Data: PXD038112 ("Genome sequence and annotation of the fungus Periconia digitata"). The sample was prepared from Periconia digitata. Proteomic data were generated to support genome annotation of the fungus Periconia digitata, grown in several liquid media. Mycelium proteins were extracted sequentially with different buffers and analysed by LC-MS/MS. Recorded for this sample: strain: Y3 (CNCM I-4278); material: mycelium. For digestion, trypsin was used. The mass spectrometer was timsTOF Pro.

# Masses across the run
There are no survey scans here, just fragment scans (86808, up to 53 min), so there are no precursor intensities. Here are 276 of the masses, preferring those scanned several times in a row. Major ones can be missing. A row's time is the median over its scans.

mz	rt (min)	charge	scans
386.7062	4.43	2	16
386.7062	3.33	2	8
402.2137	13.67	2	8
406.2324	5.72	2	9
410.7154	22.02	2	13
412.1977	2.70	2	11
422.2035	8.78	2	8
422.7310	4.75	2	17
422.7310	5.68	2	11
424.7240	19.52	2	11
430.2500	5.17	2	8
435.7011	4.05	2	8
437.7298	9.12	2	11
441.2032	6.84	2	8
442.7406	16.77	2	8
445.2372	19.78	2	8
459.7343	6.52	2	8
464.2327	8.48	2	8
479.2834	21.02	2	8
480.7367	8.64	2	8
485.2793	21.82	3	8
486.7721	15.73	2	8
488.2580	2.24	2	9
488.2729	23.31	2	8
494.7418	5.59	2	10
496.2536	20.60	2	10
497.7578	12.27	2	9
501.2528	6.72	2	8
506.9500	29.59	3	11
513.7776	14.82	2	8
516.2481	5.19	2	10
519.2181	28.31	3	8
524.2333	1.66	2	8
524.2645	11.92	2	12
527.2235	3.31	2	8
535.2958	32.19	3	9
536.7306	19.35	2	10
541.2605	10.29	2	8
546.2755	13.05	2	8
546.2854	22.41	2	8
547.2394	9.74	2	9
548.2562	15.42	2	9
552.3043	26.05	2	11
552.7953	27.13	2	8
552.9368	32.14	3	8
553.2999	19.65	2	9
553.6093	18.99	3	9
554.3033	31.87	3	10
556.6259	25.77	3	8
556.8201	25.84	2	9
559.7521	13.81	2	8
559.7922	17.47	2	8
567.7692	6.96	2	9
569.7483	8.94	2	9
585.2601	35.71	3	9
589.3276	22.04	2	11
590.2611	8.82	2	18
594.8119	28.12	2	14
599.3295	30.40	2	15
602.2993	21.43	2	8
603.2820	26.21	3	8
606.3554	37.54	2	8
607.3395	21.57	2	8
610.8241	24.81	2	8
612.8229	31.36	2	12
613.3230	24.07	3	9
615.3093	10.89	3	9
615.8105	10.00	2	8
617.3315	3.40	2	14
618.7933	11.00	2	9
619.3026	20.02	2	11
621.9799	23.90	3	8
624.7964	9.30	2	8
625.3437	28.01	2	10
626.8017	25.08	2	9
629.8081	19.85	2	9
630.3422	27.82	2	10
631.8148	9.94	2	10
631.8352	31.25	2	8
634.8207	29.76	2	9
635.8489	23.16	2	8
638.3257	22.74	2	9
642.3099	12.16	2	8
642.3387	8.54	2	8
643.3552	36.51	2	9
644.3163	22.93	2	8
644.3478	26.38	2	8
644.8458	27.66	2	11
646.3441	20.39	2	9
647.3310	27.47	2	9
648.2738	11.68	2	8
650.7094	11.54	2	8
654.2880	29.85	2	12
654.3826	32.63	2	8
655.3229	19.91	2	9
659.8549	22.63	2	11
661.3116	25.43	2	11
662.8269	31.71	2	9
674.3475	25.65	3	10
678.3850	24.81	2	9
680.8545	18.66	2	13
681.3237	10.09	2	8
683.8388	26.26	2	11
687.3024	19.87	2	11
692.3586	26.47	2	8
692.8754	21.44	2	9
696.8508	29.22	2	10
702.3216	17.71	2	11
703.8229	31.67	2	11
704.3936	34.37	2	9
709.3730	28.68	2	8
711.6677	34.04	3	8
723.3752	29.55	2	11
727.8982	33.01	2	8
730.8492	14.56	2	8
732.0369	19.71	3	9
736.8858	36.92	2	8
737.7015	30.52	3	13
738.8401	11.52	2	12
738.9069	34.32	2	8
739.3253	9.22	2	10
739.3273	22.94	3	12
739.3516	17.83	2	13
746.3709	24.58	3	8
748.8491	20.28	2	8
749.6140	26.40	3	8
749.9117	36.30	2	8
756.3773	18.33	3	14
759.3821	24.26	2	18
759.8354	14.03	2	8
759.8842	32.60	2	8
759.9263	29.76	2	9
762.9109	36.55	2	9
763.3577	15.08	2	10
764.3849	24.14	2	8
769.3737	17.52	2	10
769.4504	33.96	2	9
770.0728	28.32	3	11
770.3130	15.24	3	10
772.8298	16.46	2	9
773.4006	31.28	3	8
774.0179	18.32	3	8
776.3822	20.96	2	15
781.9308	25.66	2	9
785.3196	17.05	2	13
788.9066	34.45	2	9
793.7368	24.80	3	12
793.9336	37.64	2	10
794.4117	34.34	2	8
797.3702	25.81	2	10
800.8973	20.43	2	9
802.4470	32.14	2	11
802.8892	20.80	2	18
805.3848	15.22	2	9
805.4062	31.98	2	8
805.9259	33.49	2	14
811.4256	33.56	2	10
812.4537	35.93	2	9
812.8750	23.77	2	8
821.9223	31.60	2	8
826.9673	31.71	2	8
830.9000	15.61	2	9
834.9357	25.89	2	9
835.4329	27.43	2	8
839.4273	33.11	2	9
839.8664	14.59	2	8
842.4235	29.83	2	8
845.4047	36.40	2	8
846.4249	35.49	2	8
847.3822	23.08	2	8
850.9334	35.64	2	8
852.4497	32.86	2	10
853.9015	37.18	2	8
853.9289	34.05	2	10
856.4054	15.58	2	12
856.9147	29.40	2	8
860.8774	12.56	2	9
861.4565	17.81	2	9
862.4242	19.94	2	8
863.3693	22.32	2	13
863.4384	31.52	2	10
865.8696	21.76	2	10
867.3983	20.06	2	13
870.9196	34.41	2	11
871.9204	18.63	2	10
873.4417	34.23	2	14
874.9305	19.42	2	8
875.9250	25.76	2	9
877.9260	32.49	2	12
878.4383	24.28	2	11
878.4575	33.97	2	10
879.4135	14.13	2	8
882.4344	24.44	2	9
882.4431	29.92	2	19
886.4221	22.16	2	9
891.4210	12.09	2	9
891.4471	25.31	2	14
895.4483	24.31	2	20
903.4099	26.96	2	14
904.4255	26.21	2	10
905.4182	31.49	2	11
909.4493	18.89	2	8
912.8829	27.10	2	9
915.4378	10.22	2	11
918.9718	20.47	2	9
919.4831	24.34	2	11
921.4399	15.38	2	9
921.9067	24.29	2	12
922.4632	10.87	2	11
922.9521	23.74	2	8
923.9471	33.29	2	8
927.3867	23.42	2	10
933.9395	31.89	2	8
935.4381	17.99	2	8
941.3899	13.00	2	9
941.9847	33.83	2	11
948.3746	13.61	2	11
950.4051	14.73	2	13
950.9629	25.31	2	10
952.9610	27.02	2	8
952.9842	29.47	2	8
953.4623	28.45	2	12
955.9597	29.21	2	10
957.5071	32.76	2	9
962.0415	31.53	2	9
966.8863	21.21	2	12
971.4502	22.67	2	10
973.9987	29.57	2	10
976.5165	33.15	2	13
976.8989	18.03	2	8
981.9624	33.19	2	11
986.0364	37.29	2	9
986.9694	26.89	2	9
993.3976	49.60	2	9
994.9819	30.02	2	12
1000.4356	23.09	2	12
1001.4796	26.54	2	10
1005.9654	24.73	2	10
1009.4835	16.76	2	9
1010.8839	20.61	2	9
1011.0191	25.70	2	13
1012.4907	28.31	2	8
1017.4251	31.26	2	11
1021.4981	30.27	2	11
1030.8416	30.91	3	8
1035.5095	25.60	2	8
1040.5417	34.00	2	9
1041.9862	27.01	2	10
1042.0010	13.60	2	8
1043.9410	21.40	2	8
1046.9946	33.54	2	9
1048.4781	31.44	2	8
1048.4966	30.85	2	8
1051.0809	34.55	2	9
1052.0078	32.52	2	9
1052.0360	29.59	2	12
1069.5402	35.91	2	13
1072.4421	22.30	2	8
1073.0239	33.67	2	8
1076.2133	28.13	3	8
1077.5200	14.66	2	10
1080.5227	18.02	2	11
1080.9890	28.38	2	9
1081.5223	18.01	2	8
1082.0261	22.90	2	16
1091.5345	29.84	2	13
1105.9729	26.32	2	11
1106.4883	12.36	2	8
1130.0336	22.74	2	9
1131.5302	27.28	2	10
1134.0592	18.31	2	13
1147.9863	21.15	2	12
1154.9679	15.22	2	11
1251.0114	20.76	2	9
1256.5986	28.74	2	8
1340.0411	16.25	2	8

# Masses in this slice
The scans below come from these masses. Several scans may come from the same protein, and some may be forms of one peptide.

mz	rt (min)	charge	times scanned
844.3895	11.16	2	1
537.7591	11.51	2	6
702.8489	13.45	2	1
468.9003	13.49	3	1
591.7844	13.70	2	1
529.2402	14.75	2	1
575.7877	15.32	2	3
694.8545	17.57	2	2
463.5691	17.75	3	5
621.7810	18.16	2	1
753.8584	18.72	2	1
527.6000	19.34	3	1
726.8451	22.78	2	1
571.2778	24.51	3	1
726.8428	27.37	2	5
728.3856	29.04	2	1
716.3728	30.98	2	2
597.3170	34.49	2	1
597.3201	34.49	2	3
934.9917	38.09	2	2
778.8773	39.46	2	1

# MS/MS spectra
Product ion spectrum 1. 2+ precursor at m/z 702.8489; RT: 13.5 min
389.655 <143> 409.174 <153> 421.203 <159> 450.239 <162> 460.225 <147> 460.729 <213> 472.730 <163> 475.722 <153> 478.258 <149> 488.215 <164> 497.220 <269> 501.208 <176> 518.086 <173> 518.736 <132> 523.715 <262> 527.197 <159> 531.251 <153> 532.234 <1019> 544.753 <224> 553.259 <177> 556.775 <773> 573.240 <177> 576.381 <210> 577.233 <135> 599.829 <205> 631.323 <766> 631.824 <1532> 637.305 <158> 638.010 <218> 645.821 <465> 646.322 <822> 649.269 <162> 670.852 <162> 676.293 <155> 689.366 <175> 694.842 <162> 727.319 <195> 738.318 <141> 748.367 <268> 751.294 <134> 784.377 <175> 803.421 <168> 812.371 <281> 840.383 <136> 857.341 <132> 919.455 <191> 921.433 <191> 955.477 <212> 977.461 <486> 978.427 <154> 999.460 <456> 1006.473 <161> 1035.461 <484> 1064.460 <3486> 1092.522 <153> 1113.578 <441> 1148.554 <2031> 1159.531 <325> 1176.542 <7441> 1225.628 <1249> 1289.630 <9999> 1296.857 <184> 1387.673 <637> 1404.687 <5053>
Hits: {"ALQHSM(ox)QHNLLP": "strong"}
Peak labels:
450.239: b4
523.715: b9-NH3(2+)
527.197: internal M(ox)QHN
532.234: b9(2+)
670.852: precursor-CH4SO(2+)
748.367: b7-CH4SO
812.371: b7
955.477: y8
999.460: b9-CH4SO
1092.522: y9
1148.554: a10
1159.531: b10-NH3
1176.542: b10
1225.628: b11-CH4SO
1289.630: b11
1404.687: precursor

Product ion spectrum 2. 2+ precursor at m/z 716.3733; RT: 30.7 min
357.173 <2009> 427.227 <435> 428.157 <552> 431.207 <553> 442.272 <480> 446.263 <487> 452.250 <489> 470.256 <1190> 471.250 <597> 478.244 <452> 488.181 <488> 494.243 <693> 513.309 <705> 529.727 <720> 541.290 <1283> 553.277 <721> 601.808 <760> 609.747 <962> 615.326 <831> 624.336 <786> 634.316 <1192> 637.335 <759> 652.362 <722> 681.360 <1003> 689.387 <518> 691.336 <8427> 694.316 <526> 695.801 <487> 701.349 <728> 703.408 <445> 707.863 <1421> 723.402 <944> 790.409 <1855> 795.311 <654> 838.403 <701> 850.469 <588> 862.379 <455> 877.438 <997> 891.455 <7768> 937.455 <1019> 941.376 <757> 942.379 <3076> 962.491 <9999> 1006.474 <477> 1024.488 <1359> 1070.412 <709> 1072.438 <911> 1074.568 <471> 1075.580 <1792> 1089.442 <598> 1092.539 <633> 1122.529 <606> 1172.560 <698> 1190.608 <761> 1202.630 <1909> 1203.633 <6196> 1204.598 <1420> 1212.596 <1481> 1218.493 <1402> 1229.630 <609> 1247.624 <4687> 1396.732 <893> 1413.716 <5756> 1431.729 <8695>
Hits: {"AIGDLATVGGEGMIK": "very strong"}
Peak labels:
357.173: b4
452.250: b5-H2O
470.256: b5
541.290: b6
624.336: b7-H2O
634.316: y6
691.336: y7
707.863: precursor-NH3(2+)
723.402: b8-H2O
790.409: y8
891.455: y9
962.491: y10
1075.580: y11
1172.560: b13
1190.608: y12
1229.630: y13-H2O
1247.624: y13

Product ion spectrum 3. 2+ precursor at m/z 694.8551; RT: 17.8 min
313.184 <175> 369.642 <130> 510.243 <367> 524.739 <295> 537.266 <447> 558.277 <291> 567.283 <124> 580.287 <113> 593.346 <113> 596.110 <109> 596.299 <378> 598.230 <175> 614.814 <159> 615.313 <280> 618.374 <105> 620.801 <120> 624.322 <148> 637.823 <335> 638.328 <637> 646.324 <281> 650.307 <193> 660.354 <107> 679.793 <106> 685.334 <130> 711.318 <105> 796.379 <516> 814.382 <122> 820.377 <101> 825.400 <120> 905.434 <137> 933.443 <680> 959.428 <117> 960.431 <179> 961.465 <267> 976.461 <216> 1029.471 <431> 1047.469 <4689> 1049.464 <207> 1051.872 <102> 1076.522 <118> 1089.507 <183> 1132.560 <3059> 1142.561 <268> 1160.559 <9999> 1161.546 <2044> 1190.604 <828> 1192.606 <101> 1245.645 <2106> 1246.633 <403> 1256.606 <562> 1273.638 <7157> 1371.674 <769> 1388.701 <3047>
Compared with scan 1, the neutral mass is about 15.99 Da lighter. Shifted by that mass: that scan's b7 to 796.379, b10 to 1160.559, b11 to 1273.638, y9 to 1076.522.
Hits: {"ALQHSMQHNLLP": "very strong"}
Peak labels:
313.184: b3
537.266: b5
593.346: y5
650.307: b6-H2O
796.379: b7
905.434: a8
933.443: b8
1029.471: b9-H2O
1047.469: b9
1076.522: y9
1132.560: a10
1142.561: b10-H2O
1160.559: b10
1245.645: a11
1256.606: b11-NH3
1273.638: b11
1388.701: precursor

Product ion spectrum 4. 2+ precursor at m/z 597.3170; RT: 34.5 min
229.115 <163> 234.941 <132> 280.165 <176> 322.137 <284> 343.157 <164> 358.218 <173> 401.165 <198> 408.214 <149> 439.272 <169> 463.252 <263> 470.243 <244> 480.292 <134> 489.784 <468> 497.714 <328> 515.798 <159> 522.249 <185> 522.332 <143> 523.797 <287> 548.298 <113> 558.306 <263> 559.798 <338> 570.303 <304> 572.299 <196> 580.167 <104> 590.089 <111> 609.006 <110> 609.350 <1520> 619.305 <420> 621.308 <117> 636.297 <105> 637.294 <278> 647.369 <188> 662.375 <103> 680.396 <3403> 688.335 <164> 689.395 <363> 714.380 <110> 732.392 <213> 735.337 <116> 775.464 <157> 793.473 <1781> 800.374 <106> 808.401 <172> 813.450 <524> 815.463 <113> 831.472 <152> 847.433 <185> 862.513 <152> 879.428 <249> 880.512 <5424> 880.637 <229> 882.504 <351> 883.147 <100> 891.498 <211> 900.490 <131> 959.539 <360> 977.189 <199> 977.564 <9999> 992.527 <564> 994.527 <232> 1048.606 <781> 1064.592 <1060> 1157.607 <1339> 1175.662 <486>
Hits: {"(ac)-SSPSLASYIVK": "very strong"}
Peak labels:
322.137: internal ASY
401.165: b4
463.252: internal SYIV
522.332: y4
523.797: y10-H2O(2+)
609.350: y5
619.305: internal PSLASY
680.396: y6
775.464: y7-H2O
793.473: y7
880.512: y8
977.564: y9
1064.592: y10

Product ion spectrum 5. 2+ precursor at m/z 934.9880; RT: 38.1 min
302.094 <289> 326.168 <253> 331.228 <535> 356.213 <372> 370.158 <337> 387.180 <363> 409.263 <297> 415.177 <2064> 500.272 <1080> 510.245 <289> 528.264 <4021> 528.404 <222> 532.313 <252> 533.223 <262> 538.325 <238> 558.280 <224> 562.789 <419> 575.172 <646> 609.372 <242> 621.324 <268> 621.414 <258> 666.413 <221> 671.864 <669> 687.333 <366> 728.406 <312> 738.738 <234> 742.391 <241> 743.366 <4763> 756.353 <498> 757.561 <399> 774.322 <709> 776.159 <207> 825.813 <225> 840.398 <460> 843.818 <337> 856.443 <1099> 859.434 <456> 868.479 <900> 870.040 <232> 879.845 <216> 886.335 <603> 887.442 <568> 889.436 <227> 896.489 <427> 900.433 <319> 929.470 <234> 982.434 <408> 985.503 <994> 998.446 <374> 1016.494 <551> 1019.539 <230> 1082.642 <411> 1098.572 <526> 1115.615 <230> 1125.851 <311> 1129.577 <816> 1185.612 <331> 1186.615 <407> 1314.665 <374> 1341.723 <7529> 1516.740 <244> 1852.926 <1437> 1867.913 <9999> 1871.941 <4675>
Hits: {"ADDLLPEENDTVLLALK": "strong"}
Peak labels:
302.094: b3
331.228: y3
387.180: a4
415.177: b4
510.245: b5-H2O
528.264: b5
1098.572: y10-NH3
1115.615: y10
1341.723: y12

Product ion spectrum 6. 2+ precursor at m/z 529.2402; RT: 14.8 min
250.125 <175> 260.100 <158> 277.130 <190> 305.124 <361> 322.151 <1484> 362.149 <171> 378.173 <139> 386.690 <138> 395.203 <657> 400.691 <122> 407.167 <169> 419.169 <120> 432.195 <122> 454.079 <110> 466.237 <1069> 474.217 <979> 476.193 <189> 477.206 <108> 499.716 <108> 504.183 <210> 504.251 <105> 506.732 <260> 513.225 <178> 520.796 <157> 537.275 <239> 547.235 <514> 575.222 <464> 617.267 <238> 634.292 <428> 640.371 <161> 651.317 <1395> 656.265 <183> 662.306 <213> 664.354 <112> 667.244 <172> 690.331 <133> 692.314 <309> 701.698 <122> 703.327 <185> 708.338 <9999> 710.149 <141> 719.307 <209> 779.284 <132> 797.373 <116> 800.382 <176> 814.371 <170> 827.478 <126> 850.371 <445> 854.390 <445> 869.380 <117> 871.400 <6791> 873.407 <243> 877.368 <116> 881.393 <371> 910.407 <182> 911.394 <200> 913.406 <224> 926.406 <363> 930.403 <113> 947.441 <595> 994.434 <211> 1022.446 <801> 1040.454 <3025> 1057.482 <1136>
Hits: {"WYGNAAGYR": "very strong"}
Peak labels:
322.151: a2
378.173: y3-NH3
395.203: y3
407.167: b3
466.237: y4
504.183: b4-NH3
537.275: y5
575.222: b5-NH3
634.292: y6-NH3
651.317: y6
708.338: y7
871.400: y8
1057.482: precursor

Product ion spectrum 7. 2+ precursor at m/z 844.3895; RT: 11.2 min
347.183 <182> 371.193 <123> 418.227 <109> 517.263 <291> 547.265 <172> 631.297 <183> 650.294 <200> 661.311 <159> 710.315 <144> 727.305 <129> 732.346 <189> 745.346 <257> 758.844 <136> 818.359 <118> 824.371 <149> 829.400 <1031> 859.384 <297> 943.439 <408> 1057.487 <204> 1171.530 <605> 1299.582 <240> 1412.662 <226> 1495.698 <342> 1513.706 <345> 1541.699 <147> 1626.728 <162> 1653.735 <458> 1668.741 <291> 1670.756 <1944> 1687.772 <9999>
Hits: {"SSTLQNNNPANEAEAK": "very strong"}
Peak labels:
347.183: y3
371.193: b4-H2O
418.227: y4
517.263: b5
547.265: y5
631.297: b6
650.294: y12(2+)
661.311: y6
732.346: y7
745.346: b7
829.400: y8
859.384: b8
943.439: y9
1057.487: y10
1171.530: y11
1299.582: y12
1412.662: y13
1495.698: y14-H2O
1513.706: y14
1687.772: precursor

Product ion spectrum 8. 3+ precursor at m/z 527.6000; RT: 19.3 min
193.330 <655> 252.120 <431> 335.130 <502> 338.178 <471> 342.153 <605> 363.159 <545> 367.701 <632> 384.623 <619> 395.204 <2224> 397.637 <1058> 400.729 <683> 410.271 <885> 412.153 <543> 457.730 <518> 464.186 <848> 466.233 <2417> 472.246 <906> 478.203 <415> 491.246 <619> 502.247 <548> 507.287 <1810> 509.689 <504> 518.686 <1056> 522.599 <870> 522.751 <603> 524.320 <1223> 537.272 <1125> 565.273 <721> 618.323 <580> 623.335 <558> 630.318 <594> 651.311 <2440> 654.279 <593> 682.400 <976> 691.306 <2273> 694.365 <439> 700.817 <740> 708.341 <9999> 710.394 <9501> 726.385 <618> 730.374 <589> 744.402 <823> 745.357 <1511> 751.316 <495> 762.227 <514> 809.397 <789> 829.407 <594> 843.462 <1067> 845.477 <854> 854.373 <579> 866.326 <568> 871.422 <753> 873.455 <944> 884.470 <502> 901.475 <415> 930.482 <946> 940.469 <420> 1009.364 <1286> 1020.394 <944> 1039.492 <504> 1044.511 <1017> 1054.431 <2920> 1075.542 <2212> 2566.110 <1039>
Against scan 6, this peptide measures about 523.31 Da heavier. Shared peaks include scan 6's y3, y4, y5, y6 and y7. Moved by the same mass: scan 6's b3 to 930.482 (b8 here).
Hits: {"KPLANWYGNAAGYR": "very strong"}
Peak labels:
335.130: internal YGN
338.178: y2
395.204: y3
410.271: b4
464.186: internal NWY
466.233: y4
507.287: b5-NH3
524.320: b5
537.272: y5
651.311: y6
682.400: a6
691.306: y7-NH3
708.341: y7
710.394: b6
745.357: internal PLANWY
854.373: y8-NH3
871.422: y8
873.455: b7
930.482: b8
1044.511: b9

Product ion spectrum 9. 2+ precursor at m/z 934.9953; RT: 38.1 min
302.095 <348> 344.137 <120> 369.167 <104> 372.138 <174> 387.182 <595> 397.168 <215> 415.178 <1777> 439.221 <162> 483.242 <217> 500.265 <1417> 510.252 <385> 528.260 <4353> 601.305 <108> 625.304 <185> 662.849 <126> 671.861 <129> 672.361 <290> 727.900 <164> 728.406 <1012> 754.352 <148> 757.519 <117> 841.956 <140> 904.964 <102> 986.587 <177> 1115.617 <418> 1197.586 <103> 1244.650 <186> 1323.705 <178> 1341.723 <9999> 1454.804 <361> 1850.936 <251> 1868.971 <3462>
The same precursor as scan 5 and at about the same time. The peaks in common include scan 5's b3, b4, b5, y10 and y12.
Hits: {"ADDLLPEENDTVLLALK": "very strong"}
Peak labels:
302.095: b3
387.182: a4
397.168: b4-H2O
415.178: b4
500.265: a5
510.252: b5-H2O
528.260: b5
625.304: b6
662.849: y12-NH3(2+)
727.900: y13(2+)
754.352: b7
757.519: y7
841.956: y15(2+)
986.587: y9
1115.617: y10
1244.650: y11
1323.705: y12-H2O
1341.723: y12
1454.804: y13
1868.971: precursor

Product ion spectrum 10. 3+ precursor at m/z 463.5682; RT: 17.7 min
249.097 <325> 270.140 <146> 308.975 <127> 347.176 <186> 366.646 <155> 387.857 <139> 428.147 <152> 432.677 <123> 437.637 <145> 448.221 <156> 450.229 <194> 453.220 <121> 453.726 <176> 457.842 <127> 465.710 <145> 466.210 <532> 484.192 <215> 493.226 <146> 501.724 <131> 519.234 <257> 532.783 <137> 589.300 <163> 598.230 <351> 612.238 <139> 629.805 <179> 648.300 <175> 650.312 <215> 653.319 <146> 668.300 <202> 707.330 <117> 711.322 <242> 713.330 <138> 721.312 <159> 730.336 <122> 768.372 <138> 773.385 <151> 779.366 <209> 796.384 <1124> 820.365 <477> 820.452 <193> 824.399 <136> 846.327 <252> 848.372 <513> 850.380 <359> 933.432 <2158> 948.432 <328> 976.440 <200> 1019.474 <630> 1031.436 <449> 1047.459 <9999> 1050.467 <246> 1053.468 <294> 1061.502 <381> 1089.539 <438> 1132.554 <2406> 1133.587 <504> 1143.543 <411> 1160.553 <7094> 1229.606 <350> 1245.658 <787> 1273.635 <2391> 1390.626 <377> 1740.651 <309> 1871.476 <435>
Same neutral mass and time as scan 3, whose b7, b8, b9, b10 and b11 recur. So it is probably the same peptide, though this scan can't settle it alone.
Hits: no reliable match

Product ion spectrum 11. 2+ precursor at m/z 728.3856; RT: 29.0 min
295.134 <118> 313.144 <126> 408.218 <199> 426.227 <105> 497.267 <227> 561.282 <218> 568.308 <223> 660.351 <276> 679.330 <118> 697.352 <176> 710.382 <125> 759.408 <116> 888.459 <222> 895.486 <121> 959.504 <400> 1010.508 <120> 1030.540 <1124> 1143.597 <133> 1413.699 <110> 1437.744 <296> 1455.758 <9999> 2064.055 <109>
Hits: {"PGGTLAAEVVDAEVK": "very strong"}
Peak labels:
295.134: b4-H2O
313.144: b4
408.218: b5-H2O
426.227: b5
497.267: b6
561.282: y5
568.308: b7
660.351: y6
679.330: b8-H2O
697.352: b8
759.408: y7
888.459: y8
895.486: b10
959.504: y9
1010.508: b11
1030.540: y10
1143.597: y11
1455.758: precursor

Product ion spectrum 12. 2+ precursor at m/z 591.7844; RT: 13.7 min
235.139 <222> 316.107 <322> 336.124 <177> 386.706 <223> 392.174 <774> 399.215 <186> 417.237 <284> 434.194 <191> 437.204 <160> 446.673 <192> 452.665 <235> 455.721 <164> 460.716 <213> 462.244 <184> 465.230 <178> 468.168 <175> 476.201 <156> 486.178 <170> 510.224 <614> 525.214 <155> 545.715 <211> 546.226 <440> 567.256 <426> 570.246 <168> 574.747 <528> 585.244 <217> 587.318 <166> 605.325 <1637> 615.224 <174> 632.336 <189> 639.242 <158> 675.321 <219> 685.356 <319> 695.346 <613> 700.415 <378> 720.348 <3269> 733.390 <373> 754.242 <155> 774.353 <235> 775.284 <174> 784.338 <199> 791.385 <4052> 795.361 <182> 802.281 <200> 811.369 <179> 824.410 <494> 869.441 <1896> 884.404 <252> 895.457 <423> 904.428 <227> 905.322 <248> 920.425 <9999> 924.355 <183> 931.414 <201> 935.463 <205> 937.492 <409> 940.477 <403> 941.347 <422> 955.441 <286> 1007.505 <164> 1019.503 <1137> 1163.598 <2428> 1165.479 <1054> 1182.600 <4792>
Hits: {"YVEADSTEIR": "very strong"}
Peak labels:
235.139: a2
392.174: b3
417.237: y3
460.716: y8(2+)
587.318: y5-H2O
605.325: y5
720.348: y6
774.353: y7-NH3
791.385: y7
920.425: y8
1019.503: y9

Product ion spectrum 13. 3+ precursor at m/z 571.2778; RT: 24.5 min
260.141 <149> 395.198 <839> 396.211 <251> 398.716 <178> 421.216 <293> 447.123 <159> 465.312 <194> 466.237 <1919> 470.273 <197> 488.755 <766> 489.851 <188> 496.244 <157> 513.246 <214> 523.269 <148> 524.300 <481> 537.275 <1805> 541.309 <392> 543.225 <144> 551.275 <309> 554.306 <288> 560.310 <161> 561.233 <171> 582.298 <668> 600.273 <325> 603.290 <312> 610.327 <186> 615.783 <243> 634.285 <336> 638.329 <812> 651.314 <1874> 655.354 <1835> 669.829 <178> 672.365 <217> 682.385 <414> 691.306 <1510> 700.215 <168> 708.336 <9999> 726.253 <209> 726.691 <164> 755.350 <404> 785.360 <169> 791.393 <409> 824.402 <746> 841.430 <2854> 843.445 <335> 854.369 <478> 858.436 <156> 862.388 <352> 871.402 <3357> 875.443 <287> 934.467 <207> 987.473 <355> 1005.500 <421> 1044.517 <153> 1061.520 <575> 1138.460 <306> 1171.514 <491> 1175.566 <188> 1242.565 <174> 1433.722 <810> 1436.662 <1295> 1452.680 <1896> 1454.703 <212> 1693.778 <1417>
Compared with scan 8, this peptide measures about 131.03 Da heavier. Recurring here: that scan's y3, y4, y5, y6, y7 and y8. Moved by the same mass: scan 8's b4 to 541.309 (b5 here), b5 to 655.354 (b6 here), b6 to 841.430 (b7 here), b8 to 1061.520 (b9 here), b9 to 1175.566 (b10 here).
Hits: {"MKPLANWYGNAAGYR": "very strong"}
Peak labels:
260.141: b2
395.198: y3
421.216: b7(2+)
466.237: y4
470.273: b4
524.300: b5-NH3
537.275: y5
541.309: b5
582.298: internal PLANW
634.285: y6-NH3
638.329: b6-NH3
651.314: y6
655.354: b6
691.306: y7-NH3
708.336: y7
824.402: b7-NH3
841.430: b7
854.369: y8-NH3
871.402: y8
987.473: b8-NH3
1044.517: b9-NH3
1061.520: b9
1171.514: y10
1175.566: b10
1242.565: y11
1452.680: y13

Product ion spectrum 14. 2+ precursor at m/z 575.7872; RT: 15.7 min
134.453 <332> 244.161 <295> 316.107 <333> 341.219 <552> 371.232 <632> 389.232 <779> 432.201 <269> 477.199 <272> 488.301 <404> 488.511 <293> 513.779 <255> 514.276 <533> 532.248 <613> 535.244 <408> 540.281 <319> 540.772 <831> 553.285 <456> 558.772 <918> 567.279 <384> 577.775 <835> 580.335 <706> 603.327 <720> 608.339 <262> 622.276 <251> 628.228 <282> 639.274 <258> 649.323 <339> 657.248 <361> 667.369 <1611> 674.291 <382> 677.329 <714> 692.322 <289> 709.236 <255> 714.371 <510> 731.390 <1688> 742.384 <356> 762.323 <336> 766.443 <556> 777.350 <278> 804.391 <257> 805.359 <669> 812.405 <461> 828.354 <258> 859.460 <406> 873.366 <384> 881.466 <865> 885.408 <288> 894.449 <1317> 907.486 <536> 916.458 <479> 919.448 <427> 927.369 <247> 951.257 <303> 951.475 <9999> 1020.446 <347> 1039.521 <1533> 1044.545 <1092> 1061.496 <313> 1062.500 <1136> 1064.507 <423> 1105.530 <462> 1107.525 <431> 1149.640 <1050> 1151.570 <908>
Hits: {"AQGYQDVELK": "very strong"}
Peak labels:
371.232: y3-H2O
389.232: y3
488.301: y4
540.281: y9(2+)
567.279: precursor-NH3(2+)
603.327: y5
714.371: y6-NH3
731.390: y6
762.323: b7
873.366: b8-H2O
894.449: y7
951.475: y8
1061.496: y9-H2O
1062.500: y9-NH3

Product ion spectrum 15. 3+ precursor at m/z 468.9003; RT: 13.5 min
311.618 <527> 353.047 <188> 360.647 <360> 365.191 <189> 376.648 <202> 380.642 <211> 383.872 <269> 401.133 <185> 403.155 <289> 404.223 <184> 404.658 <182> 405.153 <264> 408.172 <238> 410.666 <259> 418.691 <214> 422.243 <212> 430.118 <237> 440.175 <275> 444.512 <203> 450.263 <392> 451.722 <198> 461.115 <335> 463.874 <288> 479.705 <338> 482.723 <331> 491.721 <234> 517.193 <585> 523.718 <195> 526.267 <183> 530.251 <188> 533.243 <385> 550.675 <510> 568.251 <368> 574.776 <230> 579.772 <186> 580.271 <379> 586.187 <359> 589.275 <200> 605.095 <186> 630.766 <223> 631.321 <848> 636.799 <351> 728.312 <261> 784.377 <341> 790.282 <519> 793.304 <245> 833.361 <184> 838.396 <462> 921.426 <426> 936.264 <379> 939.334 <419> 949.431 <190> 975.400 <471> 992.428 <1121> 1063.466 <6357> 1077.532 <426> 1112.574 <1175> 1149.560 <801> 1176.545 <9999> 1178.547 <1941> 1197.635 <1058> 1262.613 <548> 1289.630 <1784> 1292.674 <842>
Hits: unassigned

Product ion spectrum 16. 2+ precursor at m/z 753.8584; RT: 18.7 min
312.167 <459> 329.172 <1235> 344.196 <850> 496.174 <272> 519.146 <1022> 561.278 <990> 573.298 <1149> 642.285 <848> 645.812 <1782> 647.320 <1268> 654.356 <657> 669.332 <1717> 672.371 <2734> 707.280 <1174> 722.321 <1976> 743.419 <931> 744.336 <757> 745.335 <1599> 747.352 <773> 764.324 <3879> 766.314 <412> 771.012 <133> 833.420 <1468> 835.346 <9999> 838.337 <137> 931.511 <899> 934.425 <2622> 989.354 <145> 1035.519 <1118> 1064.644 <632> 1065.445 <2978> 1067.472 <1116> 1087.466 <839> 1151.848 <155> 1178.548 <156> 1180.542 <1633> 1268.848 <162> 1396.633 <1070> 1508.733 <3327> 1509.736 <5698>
Hits: {"ISQLMVAGNDSSER": "strong"}
Peak labels:
573.298: b5
654.356: b6-H2O
672.371: b6
743.419: b7
764.324: y7
835.346: y8
934.425: y9
1065.445: y10
1178.548: y11

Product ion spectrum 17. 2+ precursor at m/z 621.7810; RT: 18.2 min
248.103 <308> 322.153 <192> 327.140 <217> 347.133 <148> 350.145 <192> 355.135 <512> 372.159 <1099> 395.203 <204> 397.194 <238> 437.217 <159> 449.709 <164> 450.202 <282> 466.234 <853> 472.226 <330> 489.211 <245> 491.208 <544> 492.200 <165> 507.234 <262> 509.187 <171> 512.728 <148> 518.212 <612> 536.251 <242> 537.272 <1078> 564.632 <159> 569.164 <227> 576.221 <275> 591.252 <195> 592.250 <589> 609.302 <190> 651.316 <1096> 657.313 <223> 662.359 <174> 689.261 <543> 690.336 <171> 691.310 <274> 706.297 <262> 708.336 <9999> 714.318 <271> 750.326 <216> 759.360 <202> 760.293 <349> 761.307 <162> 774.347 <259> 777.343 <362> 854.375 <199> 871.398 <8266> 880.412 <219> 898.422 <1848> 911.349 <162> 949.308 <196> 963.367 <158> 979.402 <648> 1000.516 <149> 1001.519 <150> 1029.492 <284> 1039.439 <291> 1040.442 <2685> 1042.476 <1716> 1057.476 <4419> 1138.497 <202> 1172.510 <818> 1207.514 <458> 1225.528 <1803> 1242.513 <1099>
Relative to scan 6, this peptide measures about 185.08 Da heavier. Recurring here: that scan's y3, y4, y5, y6, y7 and y8. Moved by the same mass: that scan's b3 to 592.250 (b5 here).
Hits: {"ANWYGNAAGYR": "very strong"}
Peak labels:
322.153: internal WY-CO
350.145: internal WY
355.135: b3-NH3
372.159: b3
395.203: y3
466.234: y4
518.212: b4-NH3
537.272: y5
592.250: b5
651.316: y6
689.261: b6-NH3
691.310: y7-NH3
706.297: b6
708.336: y7
760.293: b7-NH3
777.343: b7
854.375: y8-NH3
871.398: y8
1040.442: y9-NH3
1057.476: y9

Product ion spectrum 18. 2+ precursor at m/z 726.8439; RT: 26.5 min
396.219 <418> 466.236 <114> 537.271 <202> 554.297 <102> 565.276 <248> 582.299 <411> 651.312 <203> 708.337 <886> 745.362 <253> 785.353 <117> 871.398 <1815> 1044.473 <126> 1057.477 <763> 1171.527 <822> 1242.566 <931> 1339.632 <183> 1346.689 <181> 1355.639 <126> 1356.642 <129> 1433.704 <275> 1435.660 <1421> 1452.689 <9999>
Relative to scan 8, the neutral mass is about 128.10 Da lighter. Recurring here: scan 8's y4, y5, y6 and y7. Shifted by that mass: that scan's b5 to 396.219 (b4 here), b6 to 582.299 (b5 here), b7 to 745.362 (b6 here).
Hits: {"PLANWYGNAAGYR": "very strong"}
Peak labels:
396.219: b4
466.236: y4
537.271: y5
565.276: b5-NH3
582.299: b5
651.312: y6
708.337: y7
745.362: b6
785.353: b7-NH3
871.398: y8
1057.477: y9
1171.527: y10
1242.566: y11
1355.639: y12
1356.642: y12 isotope
1452.689: precursor

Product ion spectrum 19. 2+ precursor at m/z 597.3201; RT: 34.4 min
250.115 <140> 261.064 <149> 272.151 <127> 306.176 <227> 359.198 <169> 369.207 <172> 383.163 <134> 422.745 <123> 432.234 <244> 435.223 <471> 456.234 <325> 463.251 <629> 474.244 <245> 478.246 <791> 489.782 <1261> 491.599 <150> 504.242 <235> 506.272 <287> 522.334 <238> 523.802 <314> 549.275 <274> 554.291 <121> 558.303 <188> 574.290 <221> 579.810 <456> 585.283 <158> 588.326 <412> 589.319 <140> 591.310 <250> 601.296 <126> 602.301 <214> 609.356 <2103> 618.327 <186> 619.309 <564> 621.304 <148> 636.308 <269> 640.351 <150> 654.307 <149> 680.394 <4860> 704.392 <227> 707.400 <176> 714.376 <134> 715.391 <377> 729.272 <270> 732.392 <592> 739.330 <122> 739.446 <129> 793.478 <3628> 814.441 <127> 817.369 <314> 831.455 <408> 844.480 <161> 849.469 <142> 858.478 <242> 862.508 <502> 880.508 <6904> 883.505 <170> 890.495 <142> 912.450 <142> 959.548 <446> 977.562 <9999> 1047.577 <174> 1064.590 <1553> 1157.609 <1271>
The same precursor as scan 4 and at about the same time. Shared peaks include that scan's y5, y6, y7, y8, y9 and y10.
Hits: {"(ac)-SSPSLASYIVK": "very strong"}
Peak labels:
435.223: internal LASY
463.251: internal SYIV
585.283: b6
609.356: y5
619.309: internal PSLASY
654.307: b7-H2O
680.394: y6
793.478: y7
817.369: b8-H2O
880.508: y8
959.548: y9-H2O
977.562: y9
1064.590: y10

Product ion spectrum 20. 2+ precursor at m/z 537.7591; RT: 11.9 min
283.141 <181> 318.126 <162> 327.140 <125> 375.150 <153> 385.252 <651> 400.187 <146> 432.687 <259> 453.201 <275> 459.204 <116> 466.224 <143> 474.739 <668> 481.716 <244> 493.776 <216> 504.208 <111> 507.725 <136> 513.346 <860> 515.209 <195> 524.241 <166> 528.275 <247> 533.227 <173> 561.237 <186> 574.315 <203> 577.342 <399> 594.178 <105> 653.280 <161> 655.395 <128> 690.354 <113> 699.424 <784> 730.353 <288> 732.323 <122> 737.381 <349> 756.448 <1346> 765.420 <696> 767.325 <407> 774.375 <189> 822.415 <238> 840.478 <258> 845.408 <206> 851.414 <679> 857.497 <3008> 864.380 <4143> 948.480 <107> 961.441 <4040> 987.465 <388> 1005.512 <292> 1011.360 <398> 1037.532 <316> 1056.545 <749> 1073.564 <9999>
Hits: {"LPPNEAYDR": "very strong"}
Peak labels:
327.140: y5(2+)
432.687: y7(2+)
453.201: y3
524.241: y4
653.280: y5
767.325: y6
864.380: y7
961.441: y8

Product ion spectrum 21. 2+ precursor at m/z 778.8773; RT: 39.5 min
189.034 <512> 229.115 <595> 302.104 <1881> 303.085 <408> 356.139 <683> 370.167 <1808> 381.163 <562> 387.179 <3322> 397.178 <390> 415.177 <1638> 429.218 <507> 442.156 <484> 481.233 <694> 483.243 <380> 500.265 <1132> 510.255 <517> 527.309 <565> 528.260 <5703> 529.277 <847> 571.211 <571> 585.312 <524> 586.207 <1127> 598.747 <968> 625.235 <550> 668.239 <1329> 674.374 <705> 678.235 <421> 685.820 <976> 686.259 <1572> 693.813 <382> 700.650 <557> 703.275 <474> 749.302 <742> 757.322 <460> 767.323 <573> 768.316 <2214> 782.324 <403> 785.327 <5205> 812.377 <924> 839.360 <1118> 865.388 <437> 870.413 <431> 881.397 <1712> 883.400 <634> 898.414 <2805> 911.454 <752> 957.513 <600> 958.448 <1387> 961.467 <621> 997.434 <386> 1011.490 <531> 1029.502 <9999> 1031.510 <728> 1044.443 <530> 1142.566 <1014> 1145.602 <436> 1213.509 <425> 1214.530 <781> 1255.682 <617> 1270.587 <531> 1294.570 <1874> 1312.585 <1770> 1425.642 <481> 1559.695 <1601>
Against scan 5, the neutral mass is about 312.22 Da lighter. Shared peaks include that scan's b4 and b5. Moved by the same mass: that scan's y12 to 1029.502 (y9 here).
Hits: {"ADDLLPEENDTVLL": "very strong"}
Peak labels:
302.104: b3
397.178: b4-H2O
415.177: b4
500.265: a5
510.255: b5-H2O
528.260: b5
674.374: y6
686.259: internal PEENDT
865.388: b8-H2O
883.400: b8
997.434: b9
1011.490: y9-H2O
1029.502: y9
1142.566: y10
1213.509: b11
1255.682: y11
1294.570: b12-H2O
1312.585: b12
1425.642: b13

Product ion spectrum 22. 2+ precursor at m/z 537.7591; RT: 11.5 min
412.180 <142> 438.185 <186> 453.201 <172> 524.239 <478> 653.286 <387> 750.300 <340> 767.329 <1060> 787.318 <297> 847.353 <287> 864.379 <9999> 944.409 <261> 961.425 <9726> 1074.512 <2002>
The same precursor as scan 20 and at about the same time. Shared peaks include scan 20's y3, y4, y5, y6, y7 and y8.
Hits: {"LPPNEAYDR": "very strong"}
Peak labels:
412.180: internal PNEA
453.201: y3
524.239: y4
653.286: y5
750.300: y6-NH3
767.329: y6
847.353: y7-NH3
864.379: y7
944.409: y8-NH3
961.425: y8
1074.512: precursor

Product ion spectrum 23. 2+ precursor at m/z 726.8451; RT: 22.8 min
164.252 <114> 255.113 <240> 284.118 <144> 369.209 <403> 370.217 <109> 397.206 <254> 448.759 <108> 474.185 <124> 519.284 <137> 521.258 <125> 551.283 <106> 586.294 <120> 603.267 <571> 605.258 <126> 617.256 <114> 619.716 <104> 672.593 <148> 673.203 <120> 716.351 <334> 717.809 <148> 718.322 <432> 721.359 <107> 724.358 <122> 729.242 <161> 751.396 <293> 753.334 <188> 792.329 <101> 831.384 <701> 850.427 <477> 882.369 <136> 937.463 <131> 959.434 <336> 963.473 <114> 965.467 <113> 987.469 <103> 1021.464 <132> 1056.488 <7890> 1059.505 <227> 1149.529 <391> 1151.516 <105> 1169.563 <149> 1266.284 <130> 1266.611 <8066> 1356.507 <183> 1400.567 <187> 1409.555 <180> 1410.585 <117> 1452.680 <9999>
Hits: {"GEPLPQDLSPDER": "very strong"}
Peak labels:
284.118: b3
369.209: a4
397.206: b4
603.267: y5
716.351: y6
718.322: precursor-NH3(2+)
831.384: y7
850.427: b8
937.463: b9
959.434: y8
1056.488: y9
1149.529: b11
1169.563: y10
1266.611: y11
1452.680: precursor

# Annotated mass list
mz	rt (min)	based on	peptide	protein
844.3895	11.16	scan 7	SSTLQNNNPANEAEAK	Serine/threonine-protein kinase TOR (A0A9W4UR21)
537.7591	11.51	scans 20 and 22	LPPNEAYDR	Cytochrome b-c1 complex subunit 7 (A0A9W4UP93)
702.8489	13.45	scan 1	ALQHSM(ox)QHNLLP	Cytochrome b-c1 complex subunit 7 (A0A9W4UP93)
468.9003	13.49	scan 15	unlabelled	-
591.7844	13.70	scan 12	YVEADSTEIR	Serine/threonine-protein kinase TOR (A0A9W4UR21)
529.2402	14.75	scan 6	WYGNAAGYR	Cytochrome b-c1 complex subunit 7 (A0A9W4UP93)
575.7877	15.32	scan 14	AQGYQDVELK	Serine/threonine-protein kinase TOR (A0A9W4UR21)
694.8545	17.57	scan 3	ALQHSMQHNLLP	Cytochrome b-c1 complex subunit 7 (A0A9W4UP93)
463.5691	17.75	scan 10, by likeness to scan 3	ALQHSMQHNLLP	Cytochrome b-c1 complex subunit 7 (A0A9W4UP93)
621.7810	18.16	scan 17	ANWYGNAAGYR	Cytochrome b-c1 complex subunit 7 (A0A9W4UP93)
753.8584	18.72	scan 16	ISQLMVAGNDSSER	Serine/threonine-protein kinase TOR (A0A9W4UR21)
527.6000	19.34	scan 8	KPLANWYGNAAGYR	Cytochrome b-c1 complex subunit 7 (A0A9W4UP93)
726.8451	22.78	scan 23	GEPLPQDLSPDER	Serine/threonine-protein kinase TOR (A0A9W4UR21)
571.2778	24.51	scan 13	MKPLANWYGNAAGYR	Cytochrome b-c1 complex subunit 7 (A0A9W4UP93)
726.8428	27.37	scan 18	PLANWYGNAAGYR	Cytochrome b-c1 complex subunit 7 (A0A9W4UP93)
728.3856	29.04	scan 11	PGGTLAAEVVDAEVK	Serine/threonine-protein kinase TOR (A0A9W4UR21)
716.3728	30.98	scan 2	AIGDLATVGGEGMIK	Serine/threonine-protein kinase TOR (A0A9W4UR21)
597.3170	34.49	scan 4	(ac)-SSPSLASYIVK	Cytochrome b-c1 complex subunit 7 (A0A9W4UP93)
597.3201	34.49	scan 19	(ac)-SSPSLASYIVK	Cytochrome b-c1 complex subunit 7 (A0A9W4UP93)
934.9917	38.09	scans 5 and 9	ADDLLPEENDTVLLALK	Cytochrome b-c1 complex subunit 7 (A0A9W4UP93)
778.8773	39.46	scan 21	ADDLLPEENDTVLL	Cytochrome b-c1 complex subunit 7 (A0A9W4UP93)

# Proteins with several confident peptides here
- Scans 1, 3, 4, 5, 6, 8, 9, 13, 17, 18, 19, 20, 21 and 22: 10 peptides of Cytochrome b-c1 complex subunit 7 (PDIGIT_LOCUS11425, A0A9W4UP93). These scans cover residues 2-12, 20-34, 40-56, 58-66 and 73-84 of its 129 residues.
- Scans 2, 7, 11, 12, 14, 16 and 23: 7 peptides of Serine/threonine-protein kinase TOR (PDIGIT_LOCUS13459, A0A9W4UR21). These scans cover residues 63-76, 130-144, 505-514, 687-701, 1095-1107, 1299-1308 and 2359-2374 of its 2435 residues.